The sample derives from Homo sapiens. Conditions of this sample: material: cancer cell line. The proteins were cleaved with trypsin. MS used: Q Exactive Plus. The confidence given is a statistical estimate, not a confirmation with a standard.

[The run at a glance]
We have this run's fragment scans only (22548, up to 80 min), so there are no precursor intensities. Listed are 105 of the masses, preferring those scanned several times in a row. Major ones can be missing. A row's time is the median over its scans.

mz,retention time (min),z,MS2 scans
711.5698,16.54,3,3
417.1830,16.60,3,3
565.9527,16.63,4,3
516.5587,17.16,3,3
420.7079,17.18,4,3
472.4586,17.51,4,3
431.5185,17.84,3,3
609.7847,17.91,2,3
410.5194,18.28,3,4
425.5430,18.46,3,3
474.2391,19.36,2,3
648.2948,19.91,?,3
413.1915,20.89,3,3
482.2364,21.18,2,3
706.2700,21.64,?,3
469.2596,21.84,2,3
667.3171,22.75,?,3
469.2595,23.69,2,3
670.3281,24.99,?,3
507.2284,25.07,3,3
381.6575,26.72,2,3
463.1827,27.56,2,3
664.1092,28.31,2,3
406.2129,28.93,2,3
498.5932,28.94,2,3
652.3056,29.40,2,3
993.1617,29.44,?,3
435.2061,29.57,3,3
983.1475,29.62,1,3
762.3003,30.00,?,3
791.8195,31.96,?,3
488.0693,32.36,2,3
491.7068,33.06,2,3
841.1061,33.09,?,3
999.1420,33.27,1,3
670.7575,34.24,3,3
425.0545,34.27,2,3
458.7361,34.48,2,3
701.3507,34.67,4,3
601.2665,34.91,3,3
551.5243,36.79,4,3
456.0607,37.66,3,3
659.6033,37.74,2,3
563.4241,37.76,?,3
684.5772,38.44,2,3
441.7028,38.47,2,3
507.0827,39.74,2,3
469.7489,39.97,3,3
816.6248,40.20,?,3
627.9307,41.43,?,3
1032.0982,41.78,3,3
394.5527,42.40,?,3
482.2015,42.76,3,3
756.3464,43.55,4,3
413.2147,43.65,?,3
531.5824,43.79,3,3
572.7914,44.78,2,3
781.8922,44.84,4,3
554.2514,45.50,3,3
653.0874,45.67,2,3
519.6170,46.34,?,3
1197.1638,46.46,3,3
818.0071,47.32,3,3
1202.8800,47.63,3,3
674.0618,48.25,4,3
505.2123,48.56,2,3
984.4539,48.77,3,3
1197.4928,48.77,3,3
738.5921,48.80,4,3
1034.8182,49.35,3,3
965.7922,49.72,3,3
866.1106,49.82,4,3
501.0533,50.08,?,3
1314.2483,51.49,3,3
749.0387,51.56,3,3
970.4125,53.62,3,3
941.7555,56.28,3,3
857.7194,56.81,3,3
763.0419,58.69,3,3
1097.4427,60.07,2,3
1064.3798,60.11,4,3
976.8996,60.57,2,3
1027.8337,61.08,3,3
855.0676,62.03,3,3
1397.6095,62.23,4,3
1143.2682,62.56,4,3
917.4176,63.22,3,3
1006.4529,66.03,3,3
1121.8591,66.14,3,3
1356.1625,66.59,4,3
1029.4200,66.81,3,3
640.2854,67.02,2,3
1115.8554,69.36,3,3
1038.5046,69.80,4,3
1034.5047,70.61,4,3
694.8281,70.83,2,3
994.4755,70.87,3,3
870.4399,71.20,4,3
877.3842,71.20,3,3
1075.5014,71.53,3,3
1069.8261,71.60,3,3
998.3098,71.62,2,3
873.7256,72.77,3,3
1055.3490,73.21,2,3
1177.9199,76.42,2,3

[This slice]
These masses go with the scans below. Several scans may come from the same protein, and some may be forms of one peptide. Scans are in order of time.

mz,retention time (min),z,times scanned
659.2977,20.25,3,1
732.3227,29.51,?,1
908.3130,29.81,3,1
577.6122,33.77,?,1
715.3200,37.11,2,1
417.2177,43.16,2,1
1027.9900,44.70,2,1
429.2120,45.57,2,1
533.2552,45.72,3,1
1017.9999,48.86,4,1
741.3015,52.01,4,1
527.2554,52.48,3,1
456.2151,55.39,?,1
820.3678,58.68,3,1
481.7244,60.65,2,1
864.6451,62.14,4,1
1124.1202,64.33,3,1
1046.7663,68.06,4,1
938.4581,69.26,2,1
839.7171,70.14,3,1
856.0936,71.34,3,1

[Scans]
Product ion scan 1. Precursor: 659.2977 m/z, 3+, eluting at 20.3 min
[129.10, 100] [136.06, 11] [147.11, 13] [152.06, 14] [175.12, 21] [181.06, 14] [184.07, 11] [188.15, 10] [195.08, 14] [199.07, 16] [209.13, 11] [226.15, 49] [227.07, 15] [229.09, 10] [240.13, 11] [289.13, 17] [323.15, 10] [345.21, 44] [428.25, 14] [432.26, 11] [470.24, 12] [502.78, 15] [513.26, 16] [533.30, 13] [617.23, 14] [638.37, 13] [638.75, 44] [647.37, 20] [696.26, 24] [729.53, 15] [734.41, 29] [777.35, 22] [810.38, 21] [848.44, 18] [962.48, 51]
Peak annotations: 129.10 y1-H2O | 147.11 y1 | 289.13 b2 | 345.21 y3 | 647.37 y6 | 734.41 y7 | 848.44 y8 | 962.48 y9
Possible peptides: {"KC[Carbamidomethyl]S[Phospho]PSSSSINNSSSKPTK": "uncertain, 55%", "KC[Carbamidomethyl]SPS[Phospho]SSSINNSSSKPTK": "outside chance, 10%", "KC[Carbamidomethyl]SPSSS[Phospho]SINNSSSKPTK": "outside chance, 10%", "KC[Carbamidomethyl]SPSS[Phospho]SSINNSSSKPTK": "outside chance, 10%"}
Positional isomers that this scan does not fully resolve.
From: Ataxin-7 (ATXN7, O15265)

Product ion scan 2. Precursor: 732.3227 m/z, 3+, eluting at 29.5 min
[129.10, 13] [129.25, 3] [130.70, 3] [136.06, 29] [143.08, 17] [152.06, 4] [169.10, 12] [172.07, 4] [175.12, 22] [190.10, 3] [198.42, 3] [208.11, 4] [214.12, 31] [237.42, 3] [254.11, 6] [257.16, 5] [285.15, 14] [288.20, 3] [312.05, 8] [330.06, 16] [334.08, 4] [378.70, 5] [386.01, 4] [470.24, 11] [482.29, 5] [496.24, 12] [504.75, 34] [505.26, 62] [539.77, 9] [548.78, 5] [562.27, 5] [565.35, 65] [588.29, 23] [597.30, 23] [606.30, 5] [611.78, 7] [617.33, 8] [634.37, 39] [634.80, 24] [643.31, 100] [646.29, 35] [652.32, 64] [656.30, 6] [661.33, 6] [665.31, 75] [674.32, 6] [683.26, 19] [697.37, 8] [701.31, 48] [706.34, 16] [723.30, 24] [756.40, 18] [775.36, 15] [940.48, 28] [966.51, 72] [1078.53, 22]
Peak annotations: 143.08 b2 | 175.12 y1 | 214.12 b3 | 257.16 a4 | 285.15 b4 | 288.20 y2 | 482.29 y4 | 697.37 y6 | 706.34 y13++ | 966.51 y9
Possible peptides: {"AAAAAS[Phospho]SSSPSC[Carbamidomethyl]TPATSQGHLR": "outside chance, 35%", "AAAAASSSS[Phospho]PSC[Carbamidomethyl]TPATSQGHLR": "outside chance, 25%", "AAAAASS[Phospho]SSPSC[Carbamidomethyl]TPATSQGHLR": "outside chance, 20%", "AAAAASSS[Phospho]SPSC[Carbamidomethyl]TPATSQGHLR": "outside chance, 10%"}
Positional isomers that this scan does not fully resolve.
From: BEN domain-containing protein 4 (BEND4, Q6ZU67)

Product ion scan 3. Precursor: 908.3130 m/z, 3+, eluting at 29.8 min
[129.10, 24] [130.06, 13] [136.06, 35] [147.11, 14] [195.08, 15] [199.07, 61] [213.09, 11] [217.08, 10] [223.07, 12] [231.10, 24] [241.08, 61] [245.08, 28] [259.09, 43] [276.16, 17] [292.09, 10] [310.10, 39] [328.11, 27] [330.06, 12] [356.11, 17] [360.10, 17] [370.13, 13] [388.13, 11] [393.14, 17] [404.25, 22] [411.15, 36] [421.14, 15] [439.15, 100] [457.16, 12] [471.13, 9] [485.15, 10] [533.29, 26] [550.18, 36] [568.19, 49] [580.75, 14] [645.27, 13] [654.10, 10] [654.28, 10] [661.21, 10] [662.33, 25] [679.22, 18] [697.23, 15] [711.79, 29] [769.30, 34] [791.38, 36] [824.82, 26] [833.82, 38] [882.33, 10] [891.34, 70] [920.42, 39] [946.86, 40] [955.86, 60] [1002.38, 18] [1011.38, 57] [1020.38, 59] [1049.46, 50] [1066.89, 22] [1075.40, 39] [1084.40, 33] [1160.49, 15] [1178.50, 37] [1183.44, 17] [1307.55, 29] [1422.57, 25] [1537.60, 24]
Peak annotations: 129.10 y1-H2O | 147.11 y1 | 217.08 ED-CO internal | 231.10 a2 | 241.08 b2-H2O | 245.08 ED internal | 259.09 b2 | 276.16 y2 | 328.11 b3-H3PO4 | 360.10 DED internal | 370.13 EEE-H2O internal | 388.13 EEE internal | 404.25 y3 | 533.29 y4 | 580.75 y9-H2O++ | 645.27 y10-H2O++ | 654.28 y10++ | 662.33 y5 | 711.79 y11++ | 769.30 y12++ | 791.38 y6 | 824.82 y13-H2O++ | 833.82 y13++ | 882.33 y14-H2O++ | 891.34 y14++ | 920.42 y7 | 946.86 y15-H2O++ | 955.86 y15++ | 1011.38 y16-H2O++ | 1020.38 y16++ | 1049.46 y8 | 1160.49 y9-H2O | 1178.50 y9 | 1307.55 y10 | 1422.57 y11 | 1537.60 y12
Possible peptides: {"EES[Phospho]EEEEDEDDEEEEEEEKEK": "secure, 99%"}
From: Protein DEK (DEK, P35659)

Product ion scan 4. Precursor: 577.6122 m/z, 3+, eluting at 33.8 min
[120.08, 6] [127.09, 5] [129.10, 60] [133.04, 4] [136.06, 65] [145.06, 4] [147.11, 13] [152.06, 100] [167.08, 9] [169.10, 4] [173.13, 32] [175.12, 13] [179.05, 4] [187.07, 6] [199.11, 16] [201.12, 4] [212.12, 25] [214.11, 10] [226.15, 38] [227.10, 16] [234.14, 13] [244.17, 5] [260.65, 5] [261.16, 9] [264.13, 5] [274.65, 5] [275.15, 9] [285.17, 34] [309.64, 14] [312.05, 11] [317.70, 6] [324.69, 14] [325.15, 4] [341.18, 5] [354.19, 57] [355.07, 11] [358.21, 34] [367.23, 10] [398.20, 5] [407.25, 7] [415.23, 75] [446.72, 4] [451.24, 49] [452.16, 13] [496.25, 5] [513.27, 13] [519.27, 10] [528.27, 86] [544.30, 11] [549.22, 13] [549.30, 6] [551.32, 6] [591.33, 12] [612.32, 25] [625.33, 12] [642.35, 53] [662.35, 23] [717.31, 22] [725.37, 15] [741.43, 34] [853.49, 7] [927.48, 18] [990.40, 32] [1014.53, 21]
Peak annotations: 129.10 y1-H2O | 145.06 SG internal | 147.11 y1 | 169.10 PA internal | 187.07 GE internal | 261.16 y2 | 274.65 b5-H3PO4++ | 285.17 b2 | 341.18 y3-NH3 | 354.19 b3-H3PO4 | 358.21 y3 | 398.20 y4-NH3 | 415.23 y4 | 446.72 b9-H3PO4++ | 451.24 b4-H3PO4 | 452.16 b3 | 496.25 b10-H3PO4++ | 549.22 b4 | 625.33 y6-NH3 | 642.35 y6 | 717.31 b6 | 741.43 y7 | 927.48 y9 | 990.40 b9 | 1014.53 y10
Possible peptides: {"RQS[Phospho]PPASGEVNLGPNK": "secure, 99%"}
From: RILP-like protein 2 (RILPL2, Q969X0)

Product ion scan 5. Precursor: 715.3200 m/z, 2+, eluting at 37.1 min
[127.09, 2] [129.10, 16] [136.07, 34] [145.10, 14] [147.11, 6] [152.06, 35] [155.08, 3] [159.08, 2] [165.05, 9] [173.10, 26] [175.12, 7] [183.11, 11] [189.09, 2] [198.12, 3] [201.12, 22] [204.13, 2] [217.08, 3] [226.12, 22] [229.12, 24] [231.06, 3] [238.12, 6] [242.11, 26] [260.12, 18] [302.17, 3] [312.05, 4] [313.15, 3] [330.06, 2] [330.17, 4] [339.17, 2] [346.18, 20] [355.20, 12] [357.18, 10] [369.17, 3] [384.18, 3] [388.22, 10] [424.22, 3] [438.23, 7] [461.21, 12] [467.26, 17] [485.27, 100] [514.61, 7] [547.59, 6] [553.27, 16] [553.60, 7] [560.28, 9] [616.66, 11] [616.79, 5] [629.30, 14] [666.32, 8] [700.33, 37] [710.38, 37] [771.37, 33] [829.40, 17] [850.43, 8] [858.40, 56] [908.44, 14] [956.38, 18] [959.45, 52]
Peak annotations: 145.10 a2 | 155.08 b2-H2O | 175.12 y1 | 242.11 b3-H2O | 260.12 b3 | 302.17 SLT internal | 346.18 y3 | 355.20 b4-H2O | 461.21 y4 | 560.28 y5 | 629.30 y6-H3PO4 | 700.33 y7-H3PO4 | 771.37 y8-H3PO4 | 858.40 y9-H3PO4 | 956.38 y9 | 959.45 y10-H3PO4
Possible peptides: {"TASLTSAAS[Phospho]VDGNR": "secure, 99%"}
From: Protein NDRG2 (NDRG2, Q9UN36)

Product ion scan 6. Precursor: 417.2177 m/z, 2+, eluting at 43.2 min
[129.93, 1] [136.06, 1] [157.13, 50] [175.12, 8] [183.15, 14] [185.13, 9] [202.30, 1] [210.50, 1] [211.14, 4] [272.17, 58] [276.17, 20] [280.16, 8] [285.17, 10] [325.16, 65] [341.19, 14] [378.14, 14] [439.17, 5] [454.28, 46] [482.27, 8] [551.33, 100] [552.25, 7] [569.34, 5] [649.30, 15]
Peak annotations: 157.13 a2 | 175.12 y1 | 183.15 LP-CO internal | 185.13 b2 | 211.14 LP internal | 272.17 y2 | 276.17 y5-H3PO4++ | 325.16 y5++ | 341.19 y3-H3PO4 | 378.14 PLS[Phospho] internal | 439.17 y3 | 454.28 y4-H3PO4 | 551.33 y5-H3PO4 | 552.25 y4 | 649.30 y5
Possible peptides: {"ALPLS[Phospho]PR": "secure, 99%"}
From: Cell division control protein 6 homolog (CDC6, Q99741)

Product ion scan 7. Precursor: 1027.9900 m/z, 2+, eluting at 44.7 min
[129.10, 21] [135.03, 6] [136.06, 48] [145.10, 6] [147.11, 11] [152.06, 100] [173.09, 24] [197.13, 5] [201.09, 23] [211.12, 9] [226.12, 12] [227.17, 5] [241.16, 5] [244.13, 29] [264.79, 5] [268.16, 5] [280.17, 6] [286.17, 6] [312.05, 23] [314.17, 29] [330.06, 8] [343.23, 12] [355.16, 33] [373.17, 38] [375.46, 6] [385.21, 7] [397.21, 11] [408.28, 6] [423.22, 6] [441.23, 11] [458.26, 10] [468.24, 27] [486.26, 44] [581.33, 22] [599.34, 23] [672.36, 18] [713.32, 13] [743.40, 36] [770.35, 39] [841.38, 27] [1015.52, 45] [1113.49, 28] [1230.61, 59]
Peak annotations: 129.10 y1-H2O | 145.10 a2 | 147.11 y1 | 173.09 b2 | 201.09 AE internal | 226.12 b3-H2O | 227.17 LL internal | 244.13 b3 | 314.17 AEL internal | 343.23 y3-H3PO4 | 355.16 b4-H2O | 373.17 b4 | 385.21 AAEL internal | 458.26 a5 | 468.24 b5-H2O | 486.26 b5 | 581.33 b6-H2O | 599.34 b6 | 672.36 y7-H3PO4 | 713.32 y6 | 743.40 y8-H3PO4 | 770.35 y7 | 841.38 y8 | 1015.52 y11-H3PO4 | 1113.49 y11 | 1230.61 y13-H3PO4
Possible peptides: {"TAAELLQSQGSQAGGSQT[Phospho]LK": "favoured, 75%", "TAAELLQSQGSQAGGS[Phospho]QTLK": "outside chance, 20%"}
Positional isomers that this scan does not fully resolve.
From: Septin-6 (SEPTIN6, Q14141)

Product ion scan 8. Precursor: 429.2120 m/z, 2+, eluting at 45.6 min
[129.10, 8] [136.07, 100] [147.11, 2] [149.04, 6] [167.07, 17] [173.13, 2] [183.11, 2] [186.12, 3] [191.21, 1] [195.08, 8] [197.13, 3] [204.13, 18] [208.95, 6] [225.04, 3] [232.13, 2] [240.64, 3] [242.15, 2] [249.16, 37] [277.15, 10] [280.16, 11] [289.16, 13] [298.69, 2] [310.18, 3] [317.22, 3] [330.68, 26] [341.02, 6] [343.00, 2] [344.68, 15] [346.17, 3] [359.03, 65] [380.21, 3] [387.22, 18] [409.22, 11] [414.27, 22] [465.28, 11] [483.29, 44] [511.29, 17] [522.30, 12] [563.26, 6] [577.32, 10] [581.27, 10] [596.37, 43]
Peak annotations: 129.10 y1-H2O | 136.07 immonium Y | 147.11 y1 | 186.12 y2-H2O | 204.13 y2 | 242.15 y5-H3PO4++ | 249.16 a2 | 277.15 b2 | 298.69 y6-H3PO4++ | 317.22 y3 | 346.17 b3-H3PO4 | 414.27 y4 | 483.29 y5-H3PO4 | 563.26 y5-H2O | 581.27 y5 | 596.37 y6-H3PO4
Possible peptides: {"YLS[Phospho]PLGK": "secure, 99%"}
From: ATPase family AAA domain-containing protein 5 (ATAD5, Q96QE3)

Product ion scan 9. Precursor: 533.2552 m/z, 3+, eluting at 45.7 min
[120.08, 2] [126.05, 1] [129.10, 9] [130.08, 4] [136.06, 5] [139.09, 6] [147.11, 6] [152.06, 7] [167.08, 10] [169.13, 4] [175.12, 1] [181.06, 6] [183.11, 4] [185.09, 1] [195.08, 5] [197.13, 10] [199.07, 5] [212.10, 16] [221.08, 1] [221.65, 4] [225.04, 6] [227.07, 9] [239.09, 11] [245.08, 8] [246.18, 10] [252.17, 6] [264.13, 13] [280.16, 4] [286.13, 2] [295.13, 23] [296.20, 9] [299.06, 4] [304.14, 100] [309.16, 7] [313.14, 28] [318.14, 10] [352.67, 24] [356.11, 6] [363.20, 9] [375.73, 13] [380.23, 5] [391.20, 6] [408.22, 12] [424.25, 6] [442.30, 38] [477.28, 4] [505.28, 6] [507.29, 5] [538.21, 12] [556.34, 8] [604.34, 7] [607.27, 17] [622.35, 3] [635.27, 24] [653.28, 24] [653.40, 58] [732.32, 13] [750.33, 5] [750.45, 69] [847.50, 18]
Peak annotations: 129.10 y1-H2O | 130.08 y1-NH3 | 147.11 y1 | 221.65 y4++ | 227.07 b2-H2O | 245.08 b2 | 246.18 y2 | 296.20 PVV internal | 309.16 PPN internal | 356.11 b3-H2O | 375.73 y7++ | 408.22 PNPV internal | 424.25 y8++ | 442.30 y4 | 505.28 PPNPV internal | 507.29 y10-H3PO4++ | 556.34 y5 | 604.34 PPNPVV internal | 653.28 b6-H3PO4 | 653.40 y6 | 750.33 b7-H3PO4 | 750.45 y7 | 847.50 y8
Possible peptides: {"EDEIS[Phospho]PPPPNPVVK": "secure, 99%"}
From: cAMP-dependent protein kinase type I-alpha regulatory subunit (PRKAR1A, P10644)

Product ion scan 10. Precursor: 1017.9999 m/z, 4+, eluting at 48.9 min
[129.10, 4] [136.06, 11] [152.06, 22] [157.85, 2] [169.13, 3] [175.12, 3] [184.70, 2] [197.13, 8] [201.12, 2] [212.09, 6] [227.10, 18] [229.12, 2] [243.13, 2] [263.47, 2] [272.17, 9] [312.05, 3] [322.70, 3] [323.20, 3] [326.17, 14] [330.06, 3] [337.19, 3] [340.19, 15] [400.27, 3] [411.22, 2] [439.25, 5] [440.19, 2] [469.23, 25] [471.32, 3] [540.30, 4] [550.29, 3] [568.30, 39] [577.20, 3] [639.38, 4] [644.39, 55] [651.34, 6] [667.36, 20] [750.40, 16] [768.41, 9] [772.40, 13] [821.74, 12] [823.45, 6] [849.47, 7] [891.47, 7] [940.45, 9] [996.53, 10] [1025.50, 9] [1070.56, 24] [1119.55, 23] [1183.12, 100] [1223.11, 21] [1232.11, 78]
Peak annotations: 169.13 a2 | 175.12 y1 | 197.13 b2 | 201.12 VT internal | 227.10 PE internal | 229.12 EV internal | 243.13 EI internal | 272.17 y2 | 322.70 y5++ | 326.17 b3 | 340.19 PEI internal | 400.27 y3 | 439.25 b4 | 440.19 PNNN internal | 469.23 PEIE internal | 540.30 a5 | 550.29 b5-H2O | 568.30 b5 | 644.39 y5 | 667.36 b6 | 750.40 b7-H2O | 768.41 b7 | 821.74 y22+++ | 849.47 b8-H2O | 891.47 y16-H3PO4++ | 940.45 y16++ | 996.53 b9 | 1025.50 y18++ | 1070.56 y20-H3PO4++ | 1119.55 y20++ | 1183.12 y22-H3PO4++ | 1223.11 y22-H2O++ | 1232.11 y22++
Possible peptides: {"VPEIEVTVEGPNNNNPQTSAVRT[Phospho]PTQTNGSNVPFKPR": "uncertain, 40%", "VPEIEVTVEGPNNNNPQTSAVRTPTQTNGS[Phospho]NVPFKPR": "outside chance, 25%", "VPEIEVTVEGPNNNNPQTSAVRTPTQT[Phospho]NGSNVPFKPR": "outside chance, 10%", "VPEIEVTVEGPNNNNPQTSAVRTPT[Phospho]QTNGSNVPFKPR": "outside chance, 10%"}
Positional isomers that this scan does not fully resolve.
From: General transcription factor II-I (GTF2I, P78347)

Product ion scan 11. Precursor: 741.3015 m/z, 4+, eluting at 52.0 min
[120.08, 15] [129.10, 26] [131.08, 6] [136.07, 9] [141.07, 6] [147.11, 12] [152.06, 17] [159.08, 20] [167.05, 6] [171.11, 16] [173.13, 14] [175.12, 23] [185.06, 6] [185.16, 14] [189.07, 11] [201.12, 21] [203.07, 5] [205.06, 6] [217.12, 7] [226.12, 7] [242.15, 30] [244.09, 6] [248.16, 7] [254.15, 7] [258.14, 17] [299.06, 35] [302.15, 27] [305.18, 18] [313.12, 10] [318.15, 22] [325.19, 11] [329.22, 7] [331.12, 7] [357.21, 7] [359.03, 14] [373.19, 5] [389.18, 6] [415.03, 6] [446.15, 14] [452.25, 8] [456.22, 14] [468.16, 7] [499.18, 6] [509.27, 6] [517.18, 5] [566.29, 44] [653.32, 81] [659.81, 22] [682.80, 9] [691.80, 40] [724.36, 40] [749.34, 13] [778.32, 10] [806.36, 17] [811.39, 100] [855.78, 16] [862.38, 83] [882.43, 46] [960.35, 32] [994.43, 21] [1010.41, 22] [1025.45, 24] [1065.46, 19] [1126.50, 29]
Peak annotations: 120.08 immonium F | 129.10 y1-H2O | 147.11 y1 | 185.06 b2-H2O | 203.07 b2 | 248.16 y2 | 258.14 VAS internal | 305.18 y3 | 331.12 b3 | 446.15 b4 | 452.25 y4 | 499.18 b5-H2O | 509.27 y5 | 517.18 b5 | 566.29 y6 | 653.32 y7 | 724.36 y8 | 811.39 y9 | 855.78 b15++ | 882.43 y10
Possible peptides: {"DSQDASAEQS[Phospho]DHDDEVASLASASGGFGTK": "uncertain, 50%", "DSQDAS[Phospho]AEQSDHDDEVASLASASGGFGTK": "outside chance, 30%", "DSQDASAEQSDHDDEVAS[Phospho]LASASGGFGTK": "outside chance, 15%"}
Positional isomers that this scan does not fully resolve.
From: Enhancer of mRNA-decapping protein 4 (EDC4, Q6P2E9)

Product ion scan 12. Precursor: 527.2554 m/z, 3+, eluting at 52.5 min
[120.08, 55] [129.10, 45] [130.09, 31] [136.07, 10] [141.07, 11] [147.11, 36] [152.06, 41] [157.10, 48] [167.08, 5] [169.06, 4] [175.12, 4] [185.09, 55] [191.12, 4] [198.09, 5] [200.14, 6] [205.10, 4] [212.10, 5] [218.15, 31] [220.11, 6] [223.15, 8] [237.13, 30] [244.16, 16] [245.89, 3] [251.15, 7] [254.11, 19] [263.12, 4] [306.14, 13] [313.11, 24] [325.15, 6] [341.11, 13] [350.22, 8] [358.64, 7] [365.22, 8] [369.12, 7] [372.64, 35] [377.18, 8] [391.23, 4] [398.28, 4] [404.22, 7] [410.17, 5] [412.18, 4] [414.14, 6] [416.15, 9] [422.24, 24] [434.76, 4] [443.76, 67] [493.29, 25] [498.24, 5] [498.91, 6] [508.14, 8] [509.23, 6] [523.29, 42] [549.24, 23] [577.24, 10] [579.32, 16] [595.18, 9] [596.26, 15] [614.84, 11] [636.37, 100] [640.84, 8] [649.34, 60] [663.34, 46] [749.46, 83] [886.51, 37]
Peak annotations: nothing assigned
Possible peptides: unidentified

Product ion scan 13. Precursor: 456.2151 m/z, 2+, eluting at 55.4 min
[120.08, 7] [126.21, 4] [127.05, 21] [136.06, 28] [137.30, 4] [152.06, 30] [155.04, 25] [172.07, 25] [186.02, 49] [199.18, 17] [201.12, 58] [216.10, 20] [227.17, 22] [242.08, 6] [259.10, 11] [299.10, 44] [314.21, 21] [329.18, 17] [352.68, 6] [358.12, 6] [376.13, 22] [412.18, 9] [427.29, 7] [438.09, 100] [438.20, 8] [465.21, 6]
Peak annotations: 155.04 b2-NH3 | 172.07 b2 | 186.02 y1 | 199.18 LL-CO internal | 201.12 y2-H3PO4 | 216.10 SQ internal | 227.17 LL internal | 242.08 b3-NH3 | 259.10 b3 | 299.10 y2 | 314.21 y3-H3PO4 | 329.18 SQL internal | 412.18 y3 | 427.29 y4-H3PO4
Possible peptides: {"GNSQLLLS[Phospho]": "secure, 99%"}
From: 28S rRNA (cytosine(4447)-C(5))-methyltransferase (NOP2, P46087)

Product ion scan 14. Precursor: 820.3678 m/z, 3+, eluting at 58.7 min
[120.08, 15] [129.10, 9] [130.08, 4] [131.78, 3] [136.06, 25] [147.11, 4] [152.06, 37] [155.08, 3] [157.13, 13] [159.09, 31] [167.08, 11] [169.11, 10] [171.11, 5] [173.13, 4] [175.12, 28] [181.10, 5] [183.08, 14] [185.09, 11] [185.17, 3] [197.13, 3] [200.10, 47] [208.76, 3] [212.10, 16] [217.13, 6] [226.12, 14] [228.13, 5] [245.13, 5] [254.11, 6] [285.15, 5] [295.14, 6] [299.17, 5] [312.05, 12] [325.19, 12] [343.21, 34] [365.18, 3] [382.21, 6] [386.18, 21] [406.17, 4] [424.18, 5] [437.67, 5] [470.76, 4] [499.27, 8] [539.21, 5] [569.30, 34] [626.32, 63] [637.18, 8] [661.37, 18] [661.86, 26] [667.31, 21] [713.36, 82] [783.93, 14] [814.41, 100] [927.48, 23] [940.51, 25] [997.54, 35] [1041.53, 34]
Peak annotations: 155.08 GP internal | 159.09 immonium W | 175.12 y1 | 183.08 b2-NH3 | 200.10 b2 | 226.12 PQ internal | 228.13 LN internal | 285.15 y5++ | 325.19 PLN internal | 343.21 y3 | 382.21 GPLN internal | 386.18 b3 | 569.30 y5 | 626.32 y6 | 637.18 PQS[Phospho]ED internal | 713.36 y7 | 814.41 y8 | 927.48 y9 | 1041.53 y10
Possible peptides: {"AQWPQS[Phospho]EDEGPLNLTSGPEPAR": "probable, 90%"}
From: Protein Wiz (WIZ, O95785)

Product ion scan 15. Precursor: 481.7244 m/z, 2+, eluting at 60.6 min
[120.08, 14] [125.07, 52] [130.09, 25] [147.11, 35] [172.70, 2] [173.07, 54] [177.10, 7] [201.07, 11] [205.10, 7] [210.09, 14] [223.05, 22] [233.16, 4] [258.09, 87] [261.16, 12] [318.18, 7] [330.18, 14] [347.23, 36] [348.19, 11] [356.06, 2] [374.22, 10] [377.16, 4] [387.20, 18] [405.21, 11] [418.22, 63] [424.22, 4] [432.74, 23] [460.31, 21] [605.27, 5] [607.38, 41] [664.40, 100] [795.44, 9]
Peak annotations: 120.08 immonium F | 130.09 y1-NH3 | 147.11 y1 | 177.10 GF-CO internal | 201.07 b2-H3PO4 | 205.10 GF internal | 233.16 FL-CO internal | 258.09 b3-H3PO4 | 261.16 FL internal | 318.18 GFL internal | 330.18 FLS-H2O internal | 347.23 y3 | 348.19 FLS internal | 356.06 b3 | 405.21 GFLS internal | 432.74 prec-H3PO4++ | 460.31 y4 | 605.27 b6-H3PO4 | 607.38 y5 | 664.40 y6 | 795.44 y7
Possible peptides: {"S[Phospho]MGFLSIK": "secure, 99%"}
From: Tyrosine-protein phosphatase non-receptor type 13 (PTPN13, Q12923)

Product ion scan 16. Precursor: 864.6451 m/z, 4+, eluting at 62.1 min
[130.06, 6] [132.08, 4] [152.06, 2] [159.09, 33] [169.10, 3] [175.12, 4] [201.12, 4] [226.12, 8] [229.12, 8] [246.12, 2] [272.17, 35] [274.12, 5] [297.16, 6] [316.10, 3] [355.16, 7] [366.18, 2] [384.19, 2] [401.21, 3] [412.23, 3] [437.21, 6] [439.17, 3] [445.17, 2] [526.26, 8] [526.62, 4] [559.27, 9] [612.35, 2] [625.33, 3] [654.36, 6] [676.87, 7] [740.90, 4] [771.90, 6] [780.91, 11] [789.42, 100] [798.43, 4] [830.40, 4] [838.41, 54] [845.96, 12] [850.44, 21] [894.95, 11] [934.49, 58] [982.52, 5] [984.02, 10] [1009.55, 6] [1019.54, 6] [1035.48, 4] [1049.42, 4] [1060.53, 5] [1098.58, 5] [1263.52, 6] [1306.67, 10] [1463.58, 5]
Peak annotations: 159.09 immonium W | 175.12 y1 | 201.12 a2 | 226.12 PQ internal | 229.12 b2 | 246.12 SW-CO internal | 272.17 y2 | 274.12 SW internal | 355.16 PQE internal | 412.23 y4-H3PO4 | 439.17 y3 | 445.17 SQND internal | 559.27 y14+++ | 612.35 y11-H3PO4++ | 654.36 y6-H3PO4 | 676.87 y12-H3PO4++ | 740.90 y13-H3PO4++ | 789.42 y14-H3PO4++ | 838.41 y14++ | 845.96 y15-H3PO4++ | 894.95 y15++ | 982.52 y17-H3PO4++ | 1009.55 y9-H3PO4 | 1049.42 b10 | 1263.52 b12 | 1463.58 b14-H2O
Possible peptides: {"VEMGTSSQNDVDMSWIPQETLNQINKAS[Phospho]PR": "secure, 99%"}
From: Translocon-associated protein subunit alpha (SSR1, P43307)

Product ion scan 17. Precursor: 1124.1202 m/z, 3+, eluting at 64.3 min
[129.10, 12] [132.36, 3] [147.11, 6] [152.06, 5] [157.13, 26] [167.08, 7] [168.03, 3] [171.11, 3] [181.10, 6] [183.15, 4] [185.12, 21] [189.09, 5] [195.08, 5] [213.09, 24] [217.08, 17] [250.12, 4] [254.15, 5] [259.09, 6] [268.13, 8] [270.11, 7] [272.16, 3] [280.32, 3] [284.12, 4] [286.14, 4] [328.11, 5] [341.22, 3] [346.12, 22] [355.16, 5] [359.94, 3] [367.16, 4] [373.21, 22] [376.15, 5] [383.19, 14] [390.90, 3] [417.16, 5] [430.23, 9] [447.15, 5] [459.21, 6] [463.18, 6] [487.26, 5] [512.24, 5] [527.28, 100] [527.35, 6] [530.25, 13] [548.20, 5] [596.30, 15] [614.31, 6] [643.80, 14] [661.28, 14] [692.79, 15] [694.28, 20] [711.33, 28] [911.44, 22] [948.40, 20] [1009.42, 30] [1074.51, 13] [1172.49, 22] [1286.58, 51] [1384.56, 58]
Peak annotations: 129.10 y1-H2O | 147.11 y1 | 157.13 a2 | 189.09 TS internal | 213.09 PD internal | 217.08 SE internal | 254.15 b3-H2O | 259.09 EE internal | 268.13 PTS-H2O internal | 272.16 b3 | 284.12 GPE internal | 286.14 PTS internal | 328.11 SEE-H2O internal | 346.12 SEE internal | 373.21 y3 | 376.15 PDY internal | 383.19 b4-H2O | 430.23 y4 | 447.15 EMAD internal | 459.21 LSEE internal | 463.18 SPDY internal | 512.24 b5-H2O | 527.28 y5 | 530.25 b5 | 596.30 y6-H3PO4 | 643.80 y12-H3PO4++ | 661.28 b6 | 692.79 y12++ | 694.28 y6 | 711.33 y7-H3PO4 | 911.44 y9-H3PO4 | 948.40 b9 | 1009.42 y9 | 1074.51 y10-H3PO4 | 1172.49 y10 | 1286.58 y12-H3PO4 | 1384.56 y12
Possible peptides: {"ALSEEMADTLEEGSAS[Phospho]PTSPDYSLDS[Phospho]PGPEK": "favoured, 65%", "ALSEEMADTLEEGS[Phospho]ASPTSPDYSLDS[Phospho]PGPEK": "outside chance, 15%", "ALSEEMADTLEEGSASPTS[Phospho]PDYSLDS[Phospho]PGPEK": "outside chance, 5%"}
Positional isomers that this scan does not fully resolve.
From: SAM and SH3 domain-containing protein 3 (SASH3, O75995)

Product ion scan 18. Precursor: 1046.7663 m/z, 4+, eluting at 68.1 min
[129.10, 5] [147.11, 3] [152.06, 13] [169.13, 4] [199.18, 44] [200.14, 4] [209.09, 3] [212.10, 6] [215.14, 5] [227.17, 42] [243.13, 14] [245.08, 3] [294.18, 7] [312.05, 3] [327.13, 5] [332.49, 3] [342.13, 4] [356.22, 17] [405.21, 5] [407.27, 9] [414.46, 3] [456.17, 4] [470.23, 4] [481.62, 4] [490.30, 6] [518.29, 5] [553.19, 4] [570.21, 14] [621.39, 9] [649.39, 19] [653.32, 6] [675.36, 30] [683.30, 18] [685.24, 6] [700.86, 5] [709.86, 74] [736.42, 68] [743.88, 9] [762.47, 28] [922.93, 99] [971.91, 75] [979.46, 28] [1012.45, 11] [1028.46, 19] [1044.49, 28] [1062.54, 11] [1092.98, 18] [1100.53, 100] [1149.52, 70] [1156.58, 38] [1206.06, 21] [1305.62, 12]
Peak annotations: 129.10 y1-H2O | 147.11 y1 | 199.18 a2 | 212.10 PN internal | 215.14 LT internal | 227.17 b2 | 243.13 LE internal | 245.08 DE internal | 294.18 PPV internal | 327.13 DPN internal | 342.13 PDE internal | 356.22 b3 | 407.27 PPVL internal | 456.17 PNDE internal | 570.21 PNDEN internal | 621.39 a6 | 649.39 b6 | 675.36 y6 | 683.30 PNDENL internal | 762.47 b7 | 922.93 y17-H3PO4++ | 971.91 y17++ | 979.46 y18-H3PO4++ | 1028.46 y18++ | 1092.98 y19++ | 1100.53 y20-H3PO4++ | 1149.52 y20++ | 1206.06 y21++
Possible peptides: {"LLEPPVLTLDPNDENLILEIPDEKEEATSNS[Phospho]PSKESK": "favoured, 70%", "LLEPPVLTLDPNDENLILEIPDEKEEATS[Phospho]NSPSKESK": "outside chance, 15%", "LLEPPVLTLDPNDENLILEIPDEKEEAT[Phospho]SNSPSKESK": "outside chance, 5%"}
Positional isomers that this scan does not fully resolve.
From: Transcription initiation factor TFIID subunit 1 (TAF1, P21675)

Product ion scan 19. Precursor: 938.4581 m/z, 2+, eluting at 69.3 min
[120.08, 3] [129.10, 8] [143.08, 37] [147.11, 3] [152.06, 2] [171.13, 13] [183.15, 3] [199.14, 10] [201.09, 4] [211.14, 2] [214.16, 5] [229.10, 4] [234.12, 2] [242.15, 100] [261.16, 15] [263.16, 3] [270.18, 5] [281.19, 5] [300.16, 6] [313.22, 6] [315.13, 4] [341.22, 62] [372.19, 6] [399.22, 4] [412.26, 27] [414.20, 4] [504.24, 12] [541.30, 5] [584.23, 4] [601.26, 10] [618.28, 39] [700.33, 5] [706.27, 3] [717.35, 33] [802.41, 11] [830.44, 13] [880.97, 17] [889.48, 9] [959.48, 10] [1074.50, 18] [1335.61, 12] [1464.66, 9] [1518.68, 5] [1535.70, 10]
Peak annotations: 120.08 immonium F | 129.10 y1-H2O | 143.08 b1 | 147.11 y1 | 199.14 VV internal | 201.09 AE internal | 214.16 a2 | 229.10 NN internal | 242.15 b2 | 261.16 y2 | 270.18 VVA internal | 300.16 VAE internal | 313.22 a3 | 315.13 AEN internal | 341.22 b3 | 372.19 y3-H2O | 399.22 VVAE internal | 412.26 b4 | 414.20 VAEN internal | 504.24 y4 | 541.30 b5 | 601.26 y5-NH3 | 618.28 y5 | 700.33 y6-NH3 | 717.35 y6 | 802.41 b7 | 830.44 y7 | 959.48 y8 | 1074.50 y9 | 1335.61 y11 | 1464.66 y12 | 1518.68 y13-NH3 | 1535.70 y13
Possible peptides: {"[Carbamyl]-VVVAENFDEIVNNENK": "probable, 90%"}
From: Protein disulfide-isomerase A3 (PDIA3, P30101)

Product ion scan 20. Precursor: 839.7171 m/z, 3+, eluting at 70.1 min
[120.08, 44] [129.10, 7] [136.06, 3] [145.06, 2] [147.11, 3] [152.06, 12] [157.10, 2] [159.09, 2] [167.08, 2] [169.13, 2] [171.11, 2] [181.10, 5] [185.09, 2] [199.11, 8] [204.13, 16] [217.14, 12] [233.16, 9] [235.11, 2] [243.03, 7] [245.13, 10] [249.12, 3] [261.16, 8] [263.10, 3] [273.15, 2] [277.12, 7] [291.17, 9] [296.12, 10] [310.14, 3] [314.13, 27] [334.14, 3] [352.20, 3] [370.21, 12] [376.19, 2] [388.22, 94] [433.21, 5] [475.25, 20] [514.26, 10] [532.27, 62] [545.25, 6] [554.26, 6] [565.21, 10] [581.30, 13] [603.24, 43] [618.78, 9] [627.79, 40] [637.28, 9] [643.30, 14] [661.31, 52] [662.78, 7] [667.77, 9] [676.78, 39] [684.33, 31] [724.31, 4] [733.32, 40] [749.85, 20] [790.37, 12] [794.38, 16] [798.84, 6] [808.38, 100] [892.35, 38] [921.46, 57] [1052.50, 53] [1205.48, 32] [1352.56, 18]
Peak annotations: 120.08 immonium F | 129.10 y1-H2O | 145.06 b2 | 147.11 y1 | 157.10 SP-CO internal | 167.08 SP-H2O internal | 171.11 PT-CO internal | 181.10 PT-H2O internal | 185.09 SP internal | 199.11 PT internal | 204.13 y2 | 217.14 LM-CO internal | 233.16 FL-CO internal | 235.11 DF-CO internal | 245.13 LM internal | 249.12 FE-CO internal | 261.16 FL internal | 263.10 DF internal | 273.15 y3-H2O | 277.12 FE internal | 291.17 y3 | 296.12 PTD-H2O internal | 314.13 PTD internal | 334.14 FEG internal | 370.21 y4-H2O | 376.19 DFL internal | 388.22 y4 | 475.25 y5 | 514.26 y6-H2O | 532.27 y6 | 554.26 b11-H3PO4++ | 565.21 b5 | 581.30 PRPTE internal | 603.24 b11++ | 627.79 b12-H3PO4++ | 643.30 y7-H2O | 661.31 y7 | 667.77 b12-H2O++ | 676.78 b12++ | 684.33 b13-H3PO4++ | 724.31 b13-H2O++ | 733.32 b13++ | 749.85 b14-H3PO4++ | 790.37 y8-H2O | 794.38 b8-H3PO4 | 798.84 b14++ | 808.38 y8 | 892.35 b8 | 921.46 y9 | 1052.50 y10 | 1205.48 b11 | 1352.56 b12
Possible peptides: {"SGS[Phospho]PRPTEPTDFLMLFEGSPSGK": "probable, 90%", "S[Phospho]GSPRPTEPTDFLMLFEGSPSGK": "outside chance, 5%"}
Positional isomers that this scan does not fully resolve.
From: Centrosomal protein of 131 kDa (CEP131, Q9UPN4)

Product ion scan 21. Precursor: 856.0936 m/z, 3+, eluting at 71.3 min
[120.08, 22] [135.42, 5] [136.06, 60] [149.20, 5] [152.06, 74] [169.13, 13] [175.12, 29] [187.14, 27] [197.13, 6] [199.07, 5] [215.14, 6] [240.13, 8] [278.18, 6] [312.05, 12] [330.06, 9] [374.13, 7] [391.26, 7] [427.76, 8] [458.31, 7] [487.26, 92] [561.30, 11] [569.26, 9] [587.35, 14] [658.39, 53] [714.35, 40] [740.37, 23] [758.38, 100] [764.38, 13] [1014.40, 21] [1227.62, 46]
Peak annotations: 175.12 y1 | 187.14 a2 | 197.13 b2-H2O | 215.14 b2 | 374.13 NGSD internal | 427.76 y8++ | 458.31 y4 | 587.35 y5 | 658.39 y6 | 1014.40 b9 | 1227.62 y12
Possible peptides: {"TLS[Phospho]SSDTELLVLNGSDPVAEVAIR": "outside chance, 25%", "TLSS[Phospho]SDTELLVLNGSDPVAEVAIR": "outside chance, 25%", "TLSSS[Phospho]DTELLVLNGSDPVAEVAIR": "outside chance, 20%", "TLSSSDT[Phospho]ELLVLNGSDPVAEVAIR": "outside chance, 10%"}
Positional isomers that this scan does not fully resolve.
From: C2 domain-containing protein 2 (C2CD2, Q9Y426), if the peptide is right

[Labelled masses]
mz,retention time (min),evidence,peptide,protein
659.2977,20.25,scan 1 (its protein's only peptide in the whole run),KC[Carbamidomethyl]S[Phospho]PSSSSINNSSSKPTK (site uncertain),ATXN7 (rests on one peptide)
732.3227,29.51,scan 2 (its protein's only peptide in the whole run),AAAAAS[Phospho]SSSPSC[Carbamidomethyl]TPATSQGHLR (site uncertain),BEND4 (rests on one peptide)
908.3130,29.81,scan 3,EES[Phospho]EEEEDEDDEEEEEEEKEK,DEK
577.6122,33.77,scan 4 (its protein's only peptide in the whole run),RQS[Phospho]PPASGEVNLGPNK,RILPL2 (rests on one peptide)
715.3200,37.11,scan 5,TASLTSAAS[Phospho]VDGNR,NDRG2
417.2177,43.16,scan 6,ALPLS[Phospho]PR,CDC6
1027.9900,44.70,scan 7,TAAELLQSQGSQAGGSQT[Phospho]LK (site uncertain),SEPTIN6
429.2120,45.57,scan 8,YLS[Phospho]PLGK,ATAD5
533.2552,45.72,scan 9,EDEIS[Phospho]PPPPNPVVK,PRKAR1A
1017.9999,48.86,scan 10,VPEIEVTVEGPNNNNPQTSAVRT[Phospho]PTQTNGSNVPFKPR (site uncertain),GTF2I
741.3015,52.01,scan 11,DSQDASAEQS[Phospho]DHDDEVASLASASGGFGTK (site uncertain),EDC4
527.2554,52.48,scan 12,not assigned,-
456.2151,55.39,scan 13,GNSQLLLS[Phospho],NOP2
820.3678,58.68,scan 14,AQWPQS[Phospho]EDEGPLNLTSGPEPAR,WIZ
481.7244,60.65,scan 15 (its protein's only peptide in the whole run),S[Phospho]MGFLSIK,PTPN13 (rests on one peptide)
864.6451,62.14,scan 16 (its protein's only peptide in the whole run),VEMGTSSQNDVDMSWIPQETLNQINKAS[Phospho]PR,SSR1 (rests on one peptide)
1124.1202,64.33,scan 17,ALSEEMADTLEEGSAS[Phospho]PTSPDYSLDS[Phospho]PGPEK (site uncertain),SASH3
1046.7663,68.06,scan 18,LLEPPVLTLDPNDENLILEIPDEKEEATSNS[Phospho]PSKESK (site uncertain),TAF1
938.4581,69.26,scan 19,[Carbamyl]-VVVAENFDEIVNNENK,PDIA3
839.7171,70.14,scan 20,SGS[Phospho]PRPTEPTDFLMLFEGSPSGK (site uncertain),CEP131
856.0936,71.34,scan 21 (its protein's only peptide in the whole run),TLS[Phospho]SSDTELLVLNGSDPVAEVAIR (only a guess),"C2CD2, if the peptide is right (rests on one peptide)"